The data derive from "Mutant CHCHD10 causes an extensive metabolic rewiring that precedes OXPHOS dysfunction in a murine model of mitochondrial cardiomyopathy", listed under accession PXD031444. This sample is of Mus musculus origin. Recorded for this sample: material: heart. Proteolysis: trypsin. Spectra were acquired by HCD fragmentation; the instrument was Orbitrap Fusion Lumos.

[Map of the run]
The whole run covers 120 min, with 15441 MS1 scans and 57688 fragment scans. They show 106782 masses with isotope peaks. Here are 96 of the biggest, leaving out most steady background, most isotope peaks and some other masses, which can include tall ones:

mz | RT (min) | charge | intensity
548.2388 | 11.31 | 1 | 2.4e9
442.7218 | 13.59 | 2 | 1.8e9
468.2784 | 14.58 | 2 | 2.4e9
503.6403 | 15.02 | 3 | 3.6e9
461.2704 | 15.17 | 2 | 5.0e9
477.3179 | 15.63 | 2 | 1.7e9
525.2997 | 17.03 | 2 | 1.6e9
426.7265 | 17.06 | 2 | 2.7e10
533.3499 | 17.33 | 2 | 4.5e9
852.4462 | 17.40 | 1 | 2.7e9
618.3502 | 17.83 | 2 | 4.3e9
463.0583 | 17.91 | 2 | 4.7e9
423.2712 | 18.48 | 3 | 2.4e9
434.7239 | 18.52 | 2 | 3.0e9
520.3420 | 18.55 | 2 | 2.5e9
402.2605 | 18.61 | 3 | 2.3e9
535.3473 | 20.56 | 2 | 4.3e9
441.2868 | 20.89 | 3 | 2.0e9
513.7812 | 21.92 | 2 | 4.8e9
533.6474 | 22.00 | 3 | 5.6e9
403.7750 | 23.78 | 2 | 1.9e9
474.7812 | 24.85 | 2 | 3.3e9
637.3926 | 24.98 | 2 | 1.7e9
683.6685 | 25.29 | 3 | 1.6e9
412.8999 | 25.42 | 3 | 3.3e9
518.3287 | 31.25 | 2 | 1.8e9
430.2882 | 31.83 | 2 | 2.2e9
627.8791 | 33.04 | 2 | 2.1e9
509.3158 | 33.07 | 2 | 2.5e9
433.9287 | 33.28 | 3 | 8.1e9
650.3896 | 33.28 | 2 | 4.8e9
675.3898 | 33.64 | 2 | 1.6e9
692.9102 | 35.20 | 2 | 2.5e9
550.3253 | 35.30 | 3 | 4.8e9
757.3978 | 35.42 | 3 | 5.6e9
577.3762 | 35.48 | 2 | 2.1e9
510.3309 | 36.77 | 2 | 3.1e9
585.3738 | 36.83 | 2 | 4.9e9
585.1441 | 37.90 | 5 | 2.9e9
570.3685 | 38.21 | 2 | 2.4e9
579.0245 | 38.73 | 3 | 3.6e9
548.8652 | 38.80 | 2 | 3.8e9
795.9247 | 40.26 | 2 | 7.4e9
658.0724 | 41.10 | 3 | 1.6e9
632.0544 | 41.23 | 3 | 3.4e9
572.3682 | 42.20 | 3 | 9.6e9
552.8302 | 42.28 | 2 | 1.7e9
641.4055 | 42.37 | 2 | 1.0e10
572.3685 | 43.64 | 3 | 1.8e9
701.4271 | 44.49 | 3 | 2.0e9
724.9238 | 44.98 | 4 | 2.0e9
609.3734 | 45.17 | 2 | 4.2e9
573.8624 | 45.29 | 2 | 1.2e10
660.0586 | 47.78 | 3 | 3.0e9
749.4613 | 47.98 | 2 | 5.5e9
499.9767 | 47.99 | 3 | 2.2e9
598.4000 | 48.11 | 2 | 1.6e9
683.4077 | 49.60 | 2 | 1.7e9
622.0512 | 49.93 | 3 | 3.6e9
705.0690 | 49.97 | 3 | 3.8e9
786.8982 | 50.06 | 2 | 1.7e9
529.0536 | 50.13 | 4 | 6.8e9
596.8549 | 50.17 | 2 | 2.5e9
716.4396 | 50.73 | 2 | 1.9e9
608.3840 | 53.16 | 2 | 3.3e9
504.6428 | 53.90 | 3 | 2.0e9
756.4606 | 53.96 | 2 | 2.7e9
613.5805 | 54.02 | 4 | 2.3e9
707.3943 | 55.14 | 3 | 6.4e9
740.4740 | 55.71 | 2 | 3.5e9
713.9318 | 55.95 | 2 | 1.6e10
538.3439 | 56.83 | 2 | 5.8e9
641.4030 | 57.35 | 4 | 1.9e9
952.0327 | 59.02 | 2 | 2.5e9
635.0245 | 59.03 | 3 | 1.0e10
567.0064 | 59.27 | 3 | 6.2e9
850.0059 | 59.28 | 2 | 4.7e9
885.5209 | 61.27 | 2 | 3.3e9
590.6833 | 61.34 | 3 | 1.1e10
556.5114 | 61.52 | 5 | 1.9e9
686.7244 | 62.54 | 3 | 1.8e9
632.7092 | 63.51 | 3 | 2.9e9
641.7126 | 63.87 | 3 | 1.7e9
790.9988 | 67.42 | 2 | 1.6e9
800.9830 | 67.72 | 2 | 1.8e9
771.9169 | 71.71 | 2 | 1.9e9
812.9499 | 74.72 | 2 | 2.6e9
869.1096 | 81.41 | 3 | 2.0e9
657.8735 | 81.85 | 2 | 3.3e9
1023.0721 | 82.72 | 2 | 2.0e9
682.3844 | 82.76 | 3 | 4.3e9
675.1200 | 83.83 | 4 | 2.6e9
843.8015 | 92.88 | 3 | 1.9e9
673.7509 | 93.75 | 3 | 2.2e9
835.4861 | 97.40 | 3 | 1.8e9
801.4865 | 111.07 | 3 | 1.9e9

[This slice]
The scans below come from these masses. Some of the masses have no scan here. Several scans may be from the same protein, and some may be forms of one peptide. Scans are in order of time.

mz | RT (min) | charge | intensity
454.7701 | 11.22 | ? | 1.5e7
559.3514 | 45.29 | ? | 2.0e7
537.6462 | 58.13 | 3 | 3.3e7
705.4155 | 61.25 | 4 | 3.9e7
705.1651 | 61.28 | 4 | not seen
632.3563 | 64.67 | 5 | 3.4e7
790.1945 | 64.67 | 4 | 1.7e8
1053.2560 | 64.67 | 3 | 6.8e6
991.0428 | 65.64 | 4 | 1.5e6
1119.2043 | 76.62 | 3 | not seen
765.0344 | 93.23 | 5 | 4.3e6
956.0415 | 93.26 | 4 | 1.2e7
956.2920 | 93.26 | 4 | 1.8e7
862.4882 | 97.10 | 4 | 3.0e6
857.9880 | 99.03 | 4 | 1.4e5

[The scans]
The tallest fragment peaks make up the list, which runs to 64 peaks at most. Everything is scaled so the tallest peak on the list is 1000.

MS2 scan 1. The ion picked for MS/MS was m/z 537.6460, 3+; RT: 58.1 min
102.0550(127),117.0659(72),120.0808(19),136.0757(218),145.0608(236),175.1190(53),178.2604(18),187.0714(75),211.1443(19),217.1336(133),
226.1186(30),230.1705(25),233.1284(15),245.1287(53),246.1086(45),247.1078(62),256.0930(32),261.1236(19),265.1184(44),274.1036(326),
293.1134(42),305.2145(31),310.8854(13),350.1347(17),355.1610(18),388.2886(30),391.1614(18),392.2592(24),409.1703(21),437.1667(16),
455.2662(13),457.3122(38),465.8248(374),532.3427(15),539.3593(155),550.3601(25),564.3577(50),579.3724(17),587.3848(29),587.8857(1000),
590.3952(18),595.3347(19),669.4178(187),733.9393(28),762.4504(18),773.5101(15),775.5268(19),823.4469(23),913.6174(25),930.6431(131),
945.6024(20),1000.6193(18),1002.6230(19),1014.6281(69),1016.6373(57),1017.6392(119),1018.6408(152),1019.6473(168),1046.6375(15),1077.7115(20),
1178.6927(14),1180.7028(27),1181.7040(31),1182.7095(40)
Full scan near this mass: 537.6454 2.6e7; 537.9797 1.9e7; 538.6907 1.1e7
Assignments:
m/z 175.12: y1
m/z 930.64: y5
m/z 465.82: y5 2+
m/z 1077.71: y6
m/z 539.36: y6 2+
m/z 587.89: y7 2+
m/z 669.42: y8 2+
m/z 733.94: y9 2+
m/z 762.45: y10 2+
m/z 145.06: b2
m/z 274.10: b3
m/z 437.17: b4
m/z 590.40: y2-NH3
m/z 913.62: y5-NH3
m/z 457.31: y5-NH3 2+
m/z 579.37: y7-NH3 2+
m/z 256.09: b3-H2O
m/z 117.07: a2
m/z 246.11: a3
m/z 409.17: a4
m/z 187.07: int. GE
m/z 211.14: int. PL
m/z 217.13: int. PF-CO
m/z 233.13: int. YP-CO
m/z 245.13: int. PF
m/z 261.12: int. YP
m/z 265.12: int. EY-CO
m/z 293.11: int. EY
m/z 350.13: int. GEY
m/z 455.27: int. PFPL
m/z 102.06: immonium E
m/z 120.08: immonium F
m/z 136.08: immonium Y
m/z 305.21: tag ion
Plausible peptides:
1. SGEYPFPLIK(+304.21)R	99%

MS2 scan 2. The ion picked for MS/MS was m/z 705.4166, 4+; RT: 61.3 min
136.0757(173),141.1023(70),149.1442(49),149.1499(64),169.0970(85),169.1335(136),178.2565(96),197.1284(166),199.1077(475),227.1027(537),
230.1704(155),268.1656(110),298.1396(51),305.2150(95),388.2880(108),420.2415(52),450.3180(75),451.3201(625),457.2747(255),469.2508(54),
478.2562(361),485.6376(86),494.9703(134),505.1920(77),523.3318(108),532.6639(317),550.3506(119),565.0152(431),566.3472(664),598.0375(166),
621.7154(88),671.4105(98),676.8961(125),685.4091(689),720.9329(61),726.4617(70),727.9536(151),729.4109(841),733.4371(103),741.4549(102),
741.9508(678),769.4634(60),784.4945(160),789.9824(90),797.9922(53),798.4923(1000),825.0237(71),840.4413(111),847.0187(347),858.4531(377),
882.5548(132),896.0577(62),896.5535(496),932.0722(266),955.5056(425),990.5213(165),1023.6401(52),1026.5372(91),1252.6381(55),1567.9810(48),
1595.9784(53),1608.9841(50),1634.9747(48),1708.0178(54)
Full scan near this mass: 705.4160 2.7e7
Assignments:
m/z 451.32: y1
m/z 566.35: y2
m/z 729.41: y3
m/z 858.45: y4
m/z 955.51: y5
m/z 478.26: y5 2+
m/z 1026.54: y6
m/z 685.41: b6 2+
m/z 457.27: b6 3+
m/z 741.95: b7 2+
m/z 494.97: b7 3+
m/z 1595.98: b8
m/z 798.49: b8 2+
m/z 532.66: b8 3+
m/z 847.02: b9 2+
m/z 565.02: b9 3+
m/z 896.55: b10 2+
m/z 598.04: b10 3+
m/z 932.07: b11 2+
m/z 621.72: b11 3+
m/z 840.44: y4-H2O
m/z 469.25: y5-H2O 2+
m/z 676.90: b6-NH3 2+
m/z 733.44: b7-NH3 2+
m/z 789.98: b8-NH3 2+
m/z 1567.98: a8
m/z 141.10: int. AP-CO
m/z 169.10: int. AP
m/z 169.13: int. PV-CO
m/z 197.13: int. PV
m/z 199.11: int. PE-CO
m/z 227.10: int. PE
m/z 268.17: int. PVA
m/z 298.14: int. APE
m/z 505.19: int. PEYD
m/z 136.08: immonium Y
m/z 305.22: tag ion
Plausible peptides:
1. (+304.21)-K(+304.21)FAREEIIPVAPEYDK(+304.21) picked at isotope +1	99%

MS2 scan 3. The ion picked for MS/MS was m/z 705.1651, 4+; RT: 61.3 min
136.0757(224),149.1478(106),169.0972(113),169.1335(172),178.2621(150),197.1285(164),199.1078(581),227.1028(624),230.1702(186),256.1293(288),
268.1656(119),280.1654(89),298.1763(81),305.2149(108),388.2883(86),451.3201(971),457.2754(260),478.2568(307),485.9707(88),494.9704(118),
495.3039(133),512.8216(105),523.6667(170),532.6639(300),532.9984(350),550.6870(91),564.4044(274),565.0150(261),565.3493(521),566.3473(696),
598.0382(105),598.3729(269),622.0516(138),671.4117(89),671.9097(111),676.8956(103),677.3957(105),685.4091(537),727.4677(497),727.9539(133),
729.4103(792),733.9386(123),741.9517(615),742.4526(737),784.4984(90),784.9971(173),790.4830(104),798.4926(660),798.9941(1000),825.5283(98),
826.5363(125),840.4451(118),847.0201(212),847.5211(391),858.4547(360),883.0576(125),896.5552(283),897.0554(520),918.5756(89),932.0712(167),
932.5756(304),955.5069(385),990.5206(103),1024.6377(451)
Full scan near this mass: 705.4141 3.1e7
Assignments:
m/z 451.32: y1
m/z 566.35: y2
m/z 729.41: y3
m/z 858.45: y4
m/z 955.51: y5
m/z 478.26: y5 2+
m/z 685.41: b6 2+
m/z 457.28: b6 3+
m/z 741.95: b7 2+
m/z 494.97: b7 3+
m/z 798.49: b8 2+
m/z 532.66: b8 3+
m/z 847.02: b9 2+
m/z 565.02: b9 3+
m/z 896.56: b10 2+
m/z 598.04: b10 3+
m/z 932.07: b11 2+
m/z 840.45: y4-H2O
m/z 676.90: b6-NH3 2+
m/z 169.10: int. AP
m/z 169.13: int. PV-CO
m/z 197.13: int. PV
m/z 199.11: int. PE-CO
m/z 227.10: int. PE
m/z 268.17: int. PVA
m/z 136.08: immonium Y
m/z 305.21: tag ion
m/z 495.30: b7 3+ M+1
m/z 533.00: b8 3+ M+1
m/z 565.35: b9 3+ M+1
m/z 677.40: b6-NH3 2+ M+1
m/z 742.45: b7 2+ M+1
m/z 798.99: b8 2+ M+1
m/z 847.52: b9 2+ M+1
m/z 897.06: b10 2+ M+1
m/z 932.58: b11 2+ M+1
Plausible peptides:
1. (+304.21)-K(+304.21)FAREEIIPVAPEYDK(+304.21)	99%

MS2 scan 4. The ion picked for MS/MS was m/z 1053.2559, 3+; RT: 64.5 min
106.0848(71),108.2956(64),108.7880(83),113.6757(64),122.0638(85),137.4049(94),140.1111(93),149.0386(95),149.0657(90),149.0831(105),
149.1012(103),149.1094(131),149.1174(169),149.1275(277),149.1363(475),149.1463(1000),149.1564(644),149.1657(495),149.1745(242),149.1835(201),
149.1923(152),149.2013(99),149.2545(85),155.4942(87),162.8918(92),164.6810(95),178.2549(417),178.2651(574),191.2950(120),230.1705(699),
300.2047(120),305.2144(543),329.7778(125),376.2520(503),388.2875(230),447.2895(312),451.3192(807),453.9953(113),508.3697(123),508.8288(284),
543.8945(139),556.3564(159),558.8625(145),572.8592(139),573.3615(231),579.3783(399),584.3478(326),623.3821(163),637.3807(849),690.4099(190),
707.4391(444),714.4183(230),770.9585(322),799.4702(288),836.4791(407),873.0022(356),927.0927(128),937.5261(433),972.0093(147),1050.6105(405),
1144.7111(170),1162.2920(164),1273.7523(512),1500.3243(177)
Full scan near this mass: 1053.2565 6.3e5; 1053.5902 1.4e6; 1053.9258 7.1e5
Assignments:
m/z 451.32: y1
m/z 579.38: y2
m/z 707.44: y3
m/z 836.48: y4
m/z 937.53: y5
m/z 1050.61: y6
m/z 376.25: b1
m/z 447.29: b2
m/z 584.35: b3
m/z 508.83: b4 2+
m/z 1144.71: b5
m/z 572.86: b5 2+
m/z 1273.75: b6
m/z 637.38: b6 2+
m/z 714.42: b8 2+
m/z 770.96: b9 2+
m/z 799.47: b10 2+
m/z 873.00: b11 2+
m/z 690.41: y3-NH3
m/z 556.36: a3
m/z 305.21: tag ion
Plausible peptides:
1. (+304.21)-AAHK(+304.21)QEPGLGFSFELTEQQK(+304.21)	99%

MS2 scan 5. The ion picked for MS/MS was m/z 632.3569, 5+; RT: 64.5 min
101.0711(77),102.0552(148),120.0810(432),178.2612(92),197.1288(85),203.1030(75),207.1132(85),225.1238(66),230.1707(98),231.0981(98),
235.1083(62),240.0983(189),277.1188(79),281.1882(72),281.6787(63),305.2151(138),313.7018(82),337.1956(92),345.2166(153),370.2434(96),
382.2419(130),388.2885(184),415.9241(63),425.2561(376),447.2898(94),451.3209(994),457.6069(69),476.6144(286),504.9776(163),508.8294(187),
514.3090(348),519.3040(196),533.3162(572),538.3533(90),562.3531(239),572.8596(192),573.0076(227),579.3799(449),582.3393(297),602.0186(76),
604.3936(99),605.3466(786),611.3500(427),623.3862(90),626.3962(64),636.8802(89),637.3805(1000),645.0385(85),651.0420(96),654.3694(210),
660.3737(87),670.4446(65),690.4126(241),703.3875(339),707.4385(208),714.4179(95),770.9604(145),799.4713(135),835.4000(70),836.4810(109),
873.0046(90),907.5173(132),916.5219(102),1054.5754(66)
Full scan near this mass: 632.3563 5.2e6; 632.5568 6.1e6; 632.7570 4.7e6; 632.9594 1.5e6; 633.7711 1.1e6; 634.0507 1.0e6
Same neutral mass as scan 4, in a different charge state and at about the same time. Recurring here: that scan's b8 2+, b9 2+, b10 2+, b11 2+, y1, y2, y3 and y4.
Assignments:
m/z 451.32: y1
m/z 579.38: y2
m/z 707.44: y3
m/z 836.48: y4
m/z 447.29: b2
m/z 508.83: b4 2+
m/z 572.86: b5 2+
m/z 382.24: b5 3+
m/z 637.38: b6 2+
m/z 425.26: b6 3+
m/z 457.61: b7 3+
m/z 714.42: b8 2+
m/z 476.61: b8 3+
m/z 770.96: b9 2+
m/z 514.31: b9 3+
m/z 799.47: b10 2+
m/z 533.32: b10 3+
m/z 873.00: b11 2+
m/z 582.34: b11 3+
m/z 916.52: b12 2+
m/z 611.35: b12 3+
m/z 660.37: b13 3+
m/z 1054.58: b14 2+
m/z 703.39: b14 3+
m/z 562.35: y2-NH3
m/z 281.68: y2-NH3 2+
m/z 690.41: y3-NH3
m/z 907.52: b12-H2O 2+
m/z 203.10: int. TE-CO
m/z 207.11: int. FS-CO
m/z 231.10: int. TE
m/z 235.11: int. FS
m/z 277.12: int. FE
m/z 101.07: immonium Q
m/z 102.06: immonium E
m/z 120.08: immonium F
m/z 305.22: tag ion
Plausible peptides:
1. (+304.21)-AAHK(+304.21)QEPGLGFSFELTEQQK(+304.21)	99%

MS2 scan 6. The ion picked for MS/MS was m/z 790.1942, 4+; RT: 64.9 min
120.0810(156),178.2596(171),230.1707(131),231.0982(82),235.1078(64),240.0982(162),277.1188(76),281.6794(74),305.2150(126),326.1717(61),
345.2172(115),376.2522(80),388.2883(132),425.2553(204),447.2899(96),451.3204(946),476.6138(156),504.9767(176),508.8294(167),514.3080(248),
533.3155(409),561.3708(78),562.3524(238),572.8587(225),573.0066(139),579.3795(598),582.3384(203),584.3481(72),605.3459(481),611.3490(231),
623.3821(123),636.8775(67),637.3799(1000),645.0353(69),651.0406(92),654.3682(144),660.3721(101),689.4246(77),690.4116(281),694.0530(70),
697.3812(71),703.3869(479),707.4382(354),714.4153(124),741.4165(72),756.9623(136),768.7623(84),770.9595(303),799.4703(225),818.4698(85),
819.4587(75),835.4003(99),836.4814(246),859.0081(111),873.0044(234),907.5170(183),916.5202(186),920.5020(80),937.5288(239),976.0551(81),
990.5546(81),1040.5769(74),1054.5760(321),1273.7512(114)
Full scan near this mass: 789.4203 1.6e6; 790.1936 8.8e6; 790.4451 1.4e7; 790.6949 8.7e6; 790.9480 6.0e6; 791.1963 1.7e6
The same neutral mass as scan 5, at another charge and at about the same time. The peaks in common include scan 5's b12 3+, b13 3+, b14 2+, b14 3+, y1, y2, y3 and y4.
Assignments:
m/z 451.32: y1
m/z 579.38: y2
m/z 707.44: y3
m/z 836.48: y4
m/z 937.53: y5
m/z 376.25: b1
m/z 447.29: b2
m/z 584.35: b3
m/z 508.83: b4 2+
m/z 572.86: b5 2+
m/z 1273.75: b6
m/z 637.38: b6 2+
m/z 425.26: b6 3+
m/z 714.42: b8 2+
m/z 476.61: b8 3+
m/z 770.96: b9 2+
m/z 514.31: b9 3+
m/z 799.47: b10 2+
m/z 533.32: b10 3+
m/z 873.00: b11 2+
m/z 582.34: b11 3+
m/z 916.52: b12 2+
m/z 611.35: b12 3+
m/z 660.37: b13 3+
m/z 1054.58: b14 2+
m/z 703.39: b14 3+
m/z 561.37: y2-H2O
m/z 562.35: y2-NH3
m/z 281.68: y2-NH3 2+
m/z 689.42: y3-H2O
m/z 690.41: y3-NH3
m/z 818.47: y4-H2O
m/z 819.46: y4-NH3
m/z 920.50: y5-NH3
m/z 907.52: b12-H2O 2+
m/z 231.10: int. TE
m/z 235.11: int. FS
m/z 277.12: int. FE
m/z 120.08: immonium F
m/z 305.22: tag ion
Plausible peptides:
1. (+304.21)-AAHK(+304.21)QEPGLGFSFELTEQQK(+304.21)	99%

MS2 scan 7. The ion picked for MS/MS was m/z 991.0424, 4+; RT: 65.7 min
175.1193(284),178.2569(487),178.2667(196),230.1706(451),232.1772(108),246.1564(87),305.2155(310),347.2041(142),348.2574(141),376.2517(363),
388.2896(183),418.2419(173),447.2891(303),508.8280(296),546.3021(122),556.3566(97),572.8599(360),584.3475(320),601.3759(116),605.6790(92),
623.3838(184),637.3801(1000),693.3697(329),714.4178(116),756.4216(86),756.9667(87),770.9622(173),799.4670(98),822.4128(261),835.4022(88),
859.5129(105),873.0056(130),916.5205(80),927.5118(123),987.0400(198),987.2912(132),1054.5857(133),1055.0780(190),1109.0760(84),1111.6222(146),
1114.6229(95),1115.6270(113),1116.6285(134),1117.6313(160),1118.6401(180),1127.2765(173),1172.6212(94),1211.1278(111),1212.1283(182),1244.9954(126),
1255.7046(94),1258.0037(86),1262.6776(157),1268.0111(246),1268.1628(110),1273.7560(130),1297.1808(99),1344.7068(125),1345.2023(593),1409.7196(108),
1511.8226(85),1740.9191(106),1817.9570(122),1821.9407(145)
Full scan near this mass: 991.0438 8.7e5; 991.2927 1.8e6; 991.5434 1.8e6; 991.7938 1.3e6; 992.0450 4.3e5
Compared with scan 5, the neutral mass is about 803.39 Da heavier. Shared peaks include scan 5's b5 2+, b6 2+, b8 2+, b9 2+, b10 2+, b11 2+, b12 2+ and b14 2+.
Assignments:
m/z 175.12: y1
m/z 246.16: y2
m/z 347.20: y3
m/z 418.24: y4
m/z 546.30: y5
m/z 693.37: y6
m/z 822.41: y7
m/z 1740.92: y12
m/z 927.51: y13 2+
m/z 1109.08: y16 2+
m/z 1211.13: y18 2+
m/z 1344.71: y21 2+
m/z 376.25: b1
m/z 447.29: b2
m/z 584.35: b3
m/z 508.83: b4 2+
m/z 572.86: b5 2+
m/z 1273.76: b6
m/z 637.38: b6 2+
m/z 714.42: b8 2+
m/z 770.96: b9 2+
m/z 799.47: b10 2+
m/z 873.01: b11 2+
m/z 916.52: b12 2+
m/z 1054.59: b14 2+
m/z 348.26: a1
m/z 556.36: a3
m/z 305.22: tag ion
m/z 1055.08: b14 2+ M+1
Plausible peptides:
1. (+304.21)-AAHK(+304.21)QEPGLGFSFELTEQQK(+304.21)EFQATAR	99%

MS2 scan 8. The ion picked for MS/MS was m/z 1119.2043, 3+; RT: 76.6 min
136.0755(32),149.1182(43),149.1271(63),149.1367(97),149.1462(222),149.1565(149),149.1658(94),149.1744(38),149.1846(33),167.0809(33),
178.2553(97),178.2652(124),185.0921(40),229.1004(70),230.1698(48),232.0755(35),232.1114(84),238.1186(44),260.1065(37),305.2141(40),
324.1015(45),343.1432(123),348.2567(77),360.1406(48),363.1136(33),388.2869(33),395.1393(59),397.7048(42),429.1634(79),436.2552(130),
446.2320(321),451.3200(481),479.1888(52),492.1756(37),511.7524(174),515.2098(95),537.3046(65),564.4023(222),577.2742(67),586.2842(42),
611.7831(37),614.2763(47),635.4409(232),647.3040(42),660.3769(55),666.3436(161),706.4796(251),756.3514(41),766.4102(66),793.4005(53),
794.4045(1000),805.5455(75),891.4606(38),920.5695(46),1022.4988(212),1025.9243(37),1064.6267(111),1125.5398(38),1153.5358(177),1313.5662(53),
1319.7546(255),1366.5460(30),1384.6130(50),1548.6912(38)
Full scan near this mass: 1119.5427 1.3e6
Assignments:
m/z 451.32: y1
m/z 564.40: y2
m/z 635.44: y3
m/z 706.48: y4
m/z 805.55: y5
m/z 920.57: y6
m/z 1064.63: y8
m/z 1319.75: y11
m/z 660.38: y11 2+
m/z 436.26: b1
m/z 537.30: b2
m/z 666.34: b3
m/z 794.40: b4
m/z 891.46: b5
m/z 1022.50: b6
m/z 1153.54: b7
m/z 1313.57: b8
m/z 1384.61: b9
m/z 766.41: y13-H2O 2+
m/z 1125.54: a7
m/z 167.08: int. PS-H2O
m/z 185.09: int. PS
m/z 229.10: int. PM
m/z 232.08: int. C(+57.02)A
m/z 232.11: int. C(+57.02)V-CO
m/z 260.11: int. C(+57.02)V
m/z 324.10: int. YC(+57.02)
m/z 360.14: int. PMM
m/z 363.11: int. MC(+57.02)A
m/z 395.14: int. C(+57.02)AY
m/z 515.21: int. PSAGSD
m/z 136.08: immonium Y
m/z 305.21: tag ion
Plausible peptides:
1. (+304.21)-MTEQPMMC(+57.02)AYC(+57.02)VTEPSAGSDVAAIK(+304.21)	99%

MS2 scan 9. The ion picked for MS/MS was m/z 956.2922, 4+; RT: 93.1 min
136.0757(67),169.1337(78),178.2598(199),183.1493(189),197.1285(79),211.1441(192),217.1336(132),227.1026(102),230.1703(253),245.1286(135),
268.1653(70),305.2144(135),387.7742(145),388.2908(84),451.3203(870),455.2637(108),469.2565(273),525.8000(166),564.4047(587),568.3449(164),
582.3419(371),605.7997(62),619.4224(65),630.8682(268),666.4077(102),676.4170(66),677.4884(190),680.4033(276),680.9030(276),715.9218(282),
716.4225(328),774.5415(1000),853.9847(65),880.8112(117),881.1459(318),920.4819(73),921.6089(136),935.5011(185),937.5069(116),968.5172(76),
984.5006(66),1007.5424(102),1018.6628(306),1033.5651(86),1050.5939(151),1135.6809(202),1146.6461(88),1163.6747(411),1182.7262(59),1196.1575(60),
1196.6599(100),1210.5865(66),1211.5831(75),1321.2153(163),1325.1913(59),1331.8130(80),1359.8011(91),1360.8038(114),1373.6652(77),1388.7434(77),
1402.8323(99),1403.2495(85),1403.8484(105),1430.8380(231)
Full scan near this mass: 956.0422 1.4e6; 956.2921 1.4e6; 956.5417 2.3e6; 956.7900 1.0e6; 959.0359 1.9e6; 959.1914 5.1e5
Assignments:
m/z 451.32: y1
m/z 564.40: y2
m/z 677.49: y3
m/z 774.54: y4
m/z 387.77: y4 2+
m/z 921.61: y5
m/z 1018.66: y6
m/z 1196.16: y15 2+
m/z 937.51: b5
m/z 469.26: b5 2+
m/z 1050.59: b6
m/z 525.80: b6 2+
m/z 1163.67: b7
m/z 582.34: b7 2+
m/z 630.87: b8 2+
m/z 1359.80: b9
m/z 680.40: b9 2+
m/z 1430.84: b10
m/z 715.92: b10 2+
m/z 880.81: b18 3+
m/z 1321.22: y18-NH3 2+
m/z 920.48: b5-NH3
m/z 1033.57: b6-NH3
m/z 1146.65: b7-NH3
m/z 1135.68: a7
m/z 1402.83: a10
m/z 169.13: int. PV-CO
m/z 183.15: int. IP-CO
m/z 197.13: int. PV
m/z 211.14: int. IP
m/z 217.13: int. PF-CO
m/z 227.10: int. PE
m/z 245.13: int. PF
m/z 268.17: int. PVA
m/z 455.26: int. PFPL
m/z 136.08: immonium Y
m/z 305.21: tag ion
m/z 680.90: b9 2+ M+1
m/z 716.42: b10 2+ M+1
m/z 881.15: b18 3+ M+1
m/z 1196.66: y15 2+ M+1
m/z 1360.80: b9 M+1
Plausible peptides:
1. (+304.21)-FAREEIIPVAPEYDK(+304.21)SGEYPFPLIK(+304.21) picked at isotope +1	99%

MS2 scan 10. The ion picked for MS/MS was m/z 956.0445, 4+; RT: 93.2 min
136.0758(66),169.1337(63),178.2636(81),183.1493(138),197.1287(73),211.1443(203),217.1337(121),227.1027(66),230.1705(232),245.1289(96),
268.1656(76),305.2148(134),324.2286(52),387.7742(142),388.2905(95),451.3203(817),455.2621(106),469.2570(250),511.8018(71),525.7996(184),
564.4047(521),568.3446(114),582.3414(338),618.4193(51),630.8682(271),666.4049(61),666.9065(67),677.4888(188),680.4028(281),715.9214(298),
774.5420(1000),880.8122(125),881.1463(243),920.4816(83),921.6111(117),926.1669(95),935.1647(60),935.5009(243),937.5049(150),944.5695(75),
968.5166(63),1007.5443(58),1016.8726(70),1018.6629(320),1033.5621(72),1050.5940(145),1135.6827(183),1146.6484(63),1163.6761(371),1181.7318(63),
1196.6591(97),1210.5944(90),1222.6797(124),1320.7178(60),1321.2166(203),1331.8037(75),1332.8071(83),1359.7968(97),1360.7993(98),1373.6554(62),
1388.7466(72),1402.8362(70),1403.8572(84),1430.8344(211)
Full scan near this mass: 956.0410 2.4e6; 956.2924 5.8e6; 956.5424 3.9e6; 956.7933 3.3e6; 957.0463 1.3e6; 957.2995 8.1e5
Assignments:
m/z 451.32: y1
m/z 564.40: y2
m/z 677.49: y3
m/z 774.54: y4
m/z 387.77: y4 2+
m/z 921.61: y5
m/z 1018.66: y6
m/z 1181.73: y7
m/z 937.50: b5
m/z 469.26: b5 2+
m/z 1050.59: b6
m/z 525.80: b6 2+
m/z 1163.68: b7
m/z 582.34: b7 2+
m/z 630.87: b8 2+
m/z 1359.80: b9
m/z 680.40: b9 2+
m/z 1430.83: b10
m/z 715.92: b10 2+
m/z 1320.72: b18 2+
m/z 880.81: b18 3+
m/z 935.16: b19 3+
m/z 1222.68: y16-H2O 2+
m/z 1321.22: y18-NH3 2+
m/z 920.48: b5-NH3
m/z 1033.56: b6-NH3
m/z 1146.65: b7-NH3
m/z 1135.68: a7
m/z 1331.80: a9
m/z 1402.84: a10
m/z 169.13: int. PV-CO
m/z 183.15: int. IP-CO
m/z 197.13: int. PV
m/z 211.14: int. IP
m/z 217.13: int. PF-CO
m/z 227.10: int. PE
m/z 245.13: int. PF
m/z 268.17: int. PVA
m/z 324.23: int. IIP
m/z 136.08: immonium Y
m/z 305.21: tag ion
m/z 881.15: b18 3+ M+1
m/z 1332.81: a9 M+1
m/z 1360.80: b9 M+1
Plausible peptides:
1. (+304.21)-FAREEIIPVAPEYDK(+304.21)SGEYPFPLIK(+304.21)	99%

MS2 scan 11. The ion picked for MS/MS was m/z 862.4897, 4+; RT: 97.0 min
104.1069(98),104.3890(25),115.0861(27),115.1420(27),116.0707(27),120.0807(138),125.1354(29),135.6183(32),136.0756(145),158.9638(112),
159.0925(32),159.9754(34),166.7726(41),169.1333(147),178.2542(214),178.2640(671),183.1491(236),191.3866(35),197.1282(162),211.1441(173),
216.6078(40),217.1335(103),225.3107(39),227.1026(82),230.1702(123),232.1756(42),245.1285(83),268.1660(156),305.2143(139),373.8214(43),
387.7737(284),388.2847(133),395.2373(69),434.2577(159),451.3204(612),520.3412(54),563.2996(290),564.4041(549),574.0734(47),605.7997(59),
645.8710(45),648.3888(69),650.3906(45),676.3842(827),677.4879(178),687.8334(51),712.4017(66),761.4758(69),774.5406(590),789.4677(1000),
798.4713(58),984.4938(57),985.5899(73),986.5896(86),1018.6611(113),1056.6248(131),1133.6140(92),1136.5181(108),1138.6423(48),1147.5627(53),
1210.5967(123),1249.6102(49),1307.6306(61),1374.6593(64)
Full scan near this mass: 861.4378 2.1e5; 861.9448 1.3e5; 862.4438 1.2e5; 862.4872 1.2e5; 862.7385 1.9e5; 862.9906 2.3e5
Relative to scan 10, this peptide measures about 374.22 Da lighter. Recurring here: scan 10's y1, y2, y3, y4, y4 2+ and y6. Shifted by that mass: scan 10's b5 to 563.30 (b2 here), b6 to 676.38 (b3 here), b7 to 789.47 (b4 here), b9 to 985.59 (b6 here), b10 to 1056.62 (b7 here).
Assignments:
m/z 451.32: y1
m/z 564.40: y2
m/z 677.49: y3
m/z 774.54: y4
m/z 387.77: y4 2+
m/z 1018.66: y6
m/z 434.26: b1
m/z 563.30: b2
m/z 676.38: b3
m/z 789.47: b4
m/z 985.59: b6
m/z 1056.62: b7
m/z 1133.61: b15 2+
m/z 648.39: a3
m/z 761.48: a4
m/z 169.13: int. PV-CO
m/z 183.15: int. IP-CO
m/z 197.13: int. PV
m/z 211.14: int. IP
m/z 217.13: int. PF-CO
m/z 227.10: int. PE
m/z 245.13: int. PF
m/z 268.17: int. PVA
m/z 520.34: int. K(+304.21)S
m/z 120.08: immonium F
m/z 136.08: immonium Y
m/z 305.21: tag ion
m/z 986.59: b6 M+1
Plausible peptides:
1. (+304.21)-EEIIPVAPEYDK(+304.21)SGEYPFPLIK(+304.21)	99%

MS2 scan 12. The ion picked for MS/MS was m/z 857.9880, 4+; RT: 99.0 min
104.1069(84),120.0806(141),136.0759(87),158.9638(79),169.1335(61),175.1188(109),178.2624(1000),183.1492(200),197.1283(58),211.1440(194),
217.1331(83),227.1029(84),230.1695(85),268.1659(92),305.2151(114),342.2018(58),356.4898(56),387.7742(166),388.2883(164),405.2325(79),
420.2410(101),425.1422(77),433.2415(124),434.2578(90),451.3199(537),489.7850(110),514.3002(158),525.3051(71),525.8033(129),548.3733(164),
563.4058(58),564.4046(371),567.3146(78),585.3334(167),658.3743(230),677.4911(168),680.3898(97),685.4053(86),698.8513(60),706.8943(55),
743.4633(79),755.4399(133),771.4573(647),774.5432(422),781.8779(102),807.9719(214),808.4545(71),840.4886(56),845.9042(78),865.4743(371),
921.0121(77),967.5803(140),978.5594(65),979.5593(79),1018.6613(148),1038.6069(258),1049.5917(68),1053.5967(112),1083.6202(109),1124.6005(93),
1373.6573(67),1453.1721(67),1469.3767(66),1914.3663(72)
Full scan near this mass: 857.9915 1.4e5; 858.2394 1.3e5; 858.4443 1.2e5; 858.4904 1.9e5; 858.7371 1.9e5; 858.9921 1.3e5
Compared with scan 11, this peptide measures about 18.01 Da lighter. Shared peaks include that scan's b1, y1, y2, y3, y4, y4 2+ and y6. Shifted by that mass, divided by the ion's charge: scan 11's b3 to 658.37, b4 to 771.46, b6 to 967.58, b7 to 1038.61, b15 2+ to 1124.60.
Assignments:
m/z 451.32: y1
m/z 564.40: y2
m/z 677.49: y3
m/z 774.54: y4
m/z 387.77: y4 2+
m/z 1018.66: y6
m/z 434.26: b1
m/z 658.37: b3
m/z 771.46: b4
m/z 967.58: b6
m/z 1038.61: b7
m/z 1124.60: b15 2+
m/z 743.46: a4
m/z 268.17: int. PVA
m/z 120.08: immonium F
m/z 136.08: immonium Y
m/z 305.22: tag ion
Plausible peptides:
1. (+304.21)-EE(-18.01)IIPVAPEYDK(+304.21)SGEYPFPLIK(+304.21)	85%

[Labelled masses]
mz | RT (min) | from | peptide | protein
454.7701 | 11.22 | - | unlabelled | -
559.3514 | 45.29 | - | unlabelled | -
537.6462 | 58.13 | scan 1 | SGEYPFPLIK(+304.21)R | Acadm
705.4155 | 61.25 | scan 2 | (+304.21)-K(+304.21)FAREEIIPVAPEYDK(+304.21) picked at isotope +1 | Acadm
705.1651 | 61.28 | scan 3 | (+304.21)-K(+304.21)FAREEIIPVAPEYDK(+304.21) | Acadm
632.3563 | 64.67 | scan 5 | (+304.21)-AAHK(+304.21)QEPGLGFSFELTEQQK(+304.21) | Acadm
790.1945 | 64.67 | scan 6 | (+304.21)-AAHK(+304.21)QEPGLGFSFELTEQQK(+304.21) | Acadm
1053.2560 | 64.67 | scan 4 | (+304.21)-AAHK(+304.21)QEPGLGFSFELTEQQK(+304.21) | Acadm
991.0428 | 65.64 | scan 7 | (+304.21)-AAHK(+304.21)QEPGLGFSFELTEQQK(+304.21)EFQATAR | Acadm
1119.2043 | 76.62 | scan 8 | (+304.21)-MTEQPMMC(+57.02)AYC(+57.02)VTEPSAGSDVAAIK(+304.21) | Acadm
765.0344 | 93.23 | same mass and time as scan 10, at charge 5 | (+304.21)-FAREEIIPVAPEYDK(+304.21)SGEYPFPLIK(+304.21) | Acadm
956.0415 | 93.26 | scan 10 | (+304.21)-FAREEIIPVAPEYDK(+304.21)SGEYPFPLIK(+304.21) | Acadm
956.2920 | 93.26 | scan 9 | (+304.21)-FAREEIIPVAPEYDK(+304.21)SGEYPFPLIK(+304.21) picked at isotope +1 | Acadm
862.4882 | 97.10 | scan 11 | (+304.21)-EEIIPVAPEYDK(+304.21)SGEYPFPLIK(+304.21) | Acadm
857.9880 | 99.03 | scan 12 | (+304.21)-EE(-18.01)IIPVAPEYDK(+304.21)SGEYPFPLIK(+304.21) | Acadm

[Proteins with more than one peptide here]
- Scans 1, 2, 3, 4, 5, 6, 7, 8, 9, 10, 11 and 12: 7 peptides of Medium-chain specific acyl-CoA dehydrogenase, mitochondrial (Acadm, P45952). These scans cover residues 27-80 and 149-173 of its 421 residues.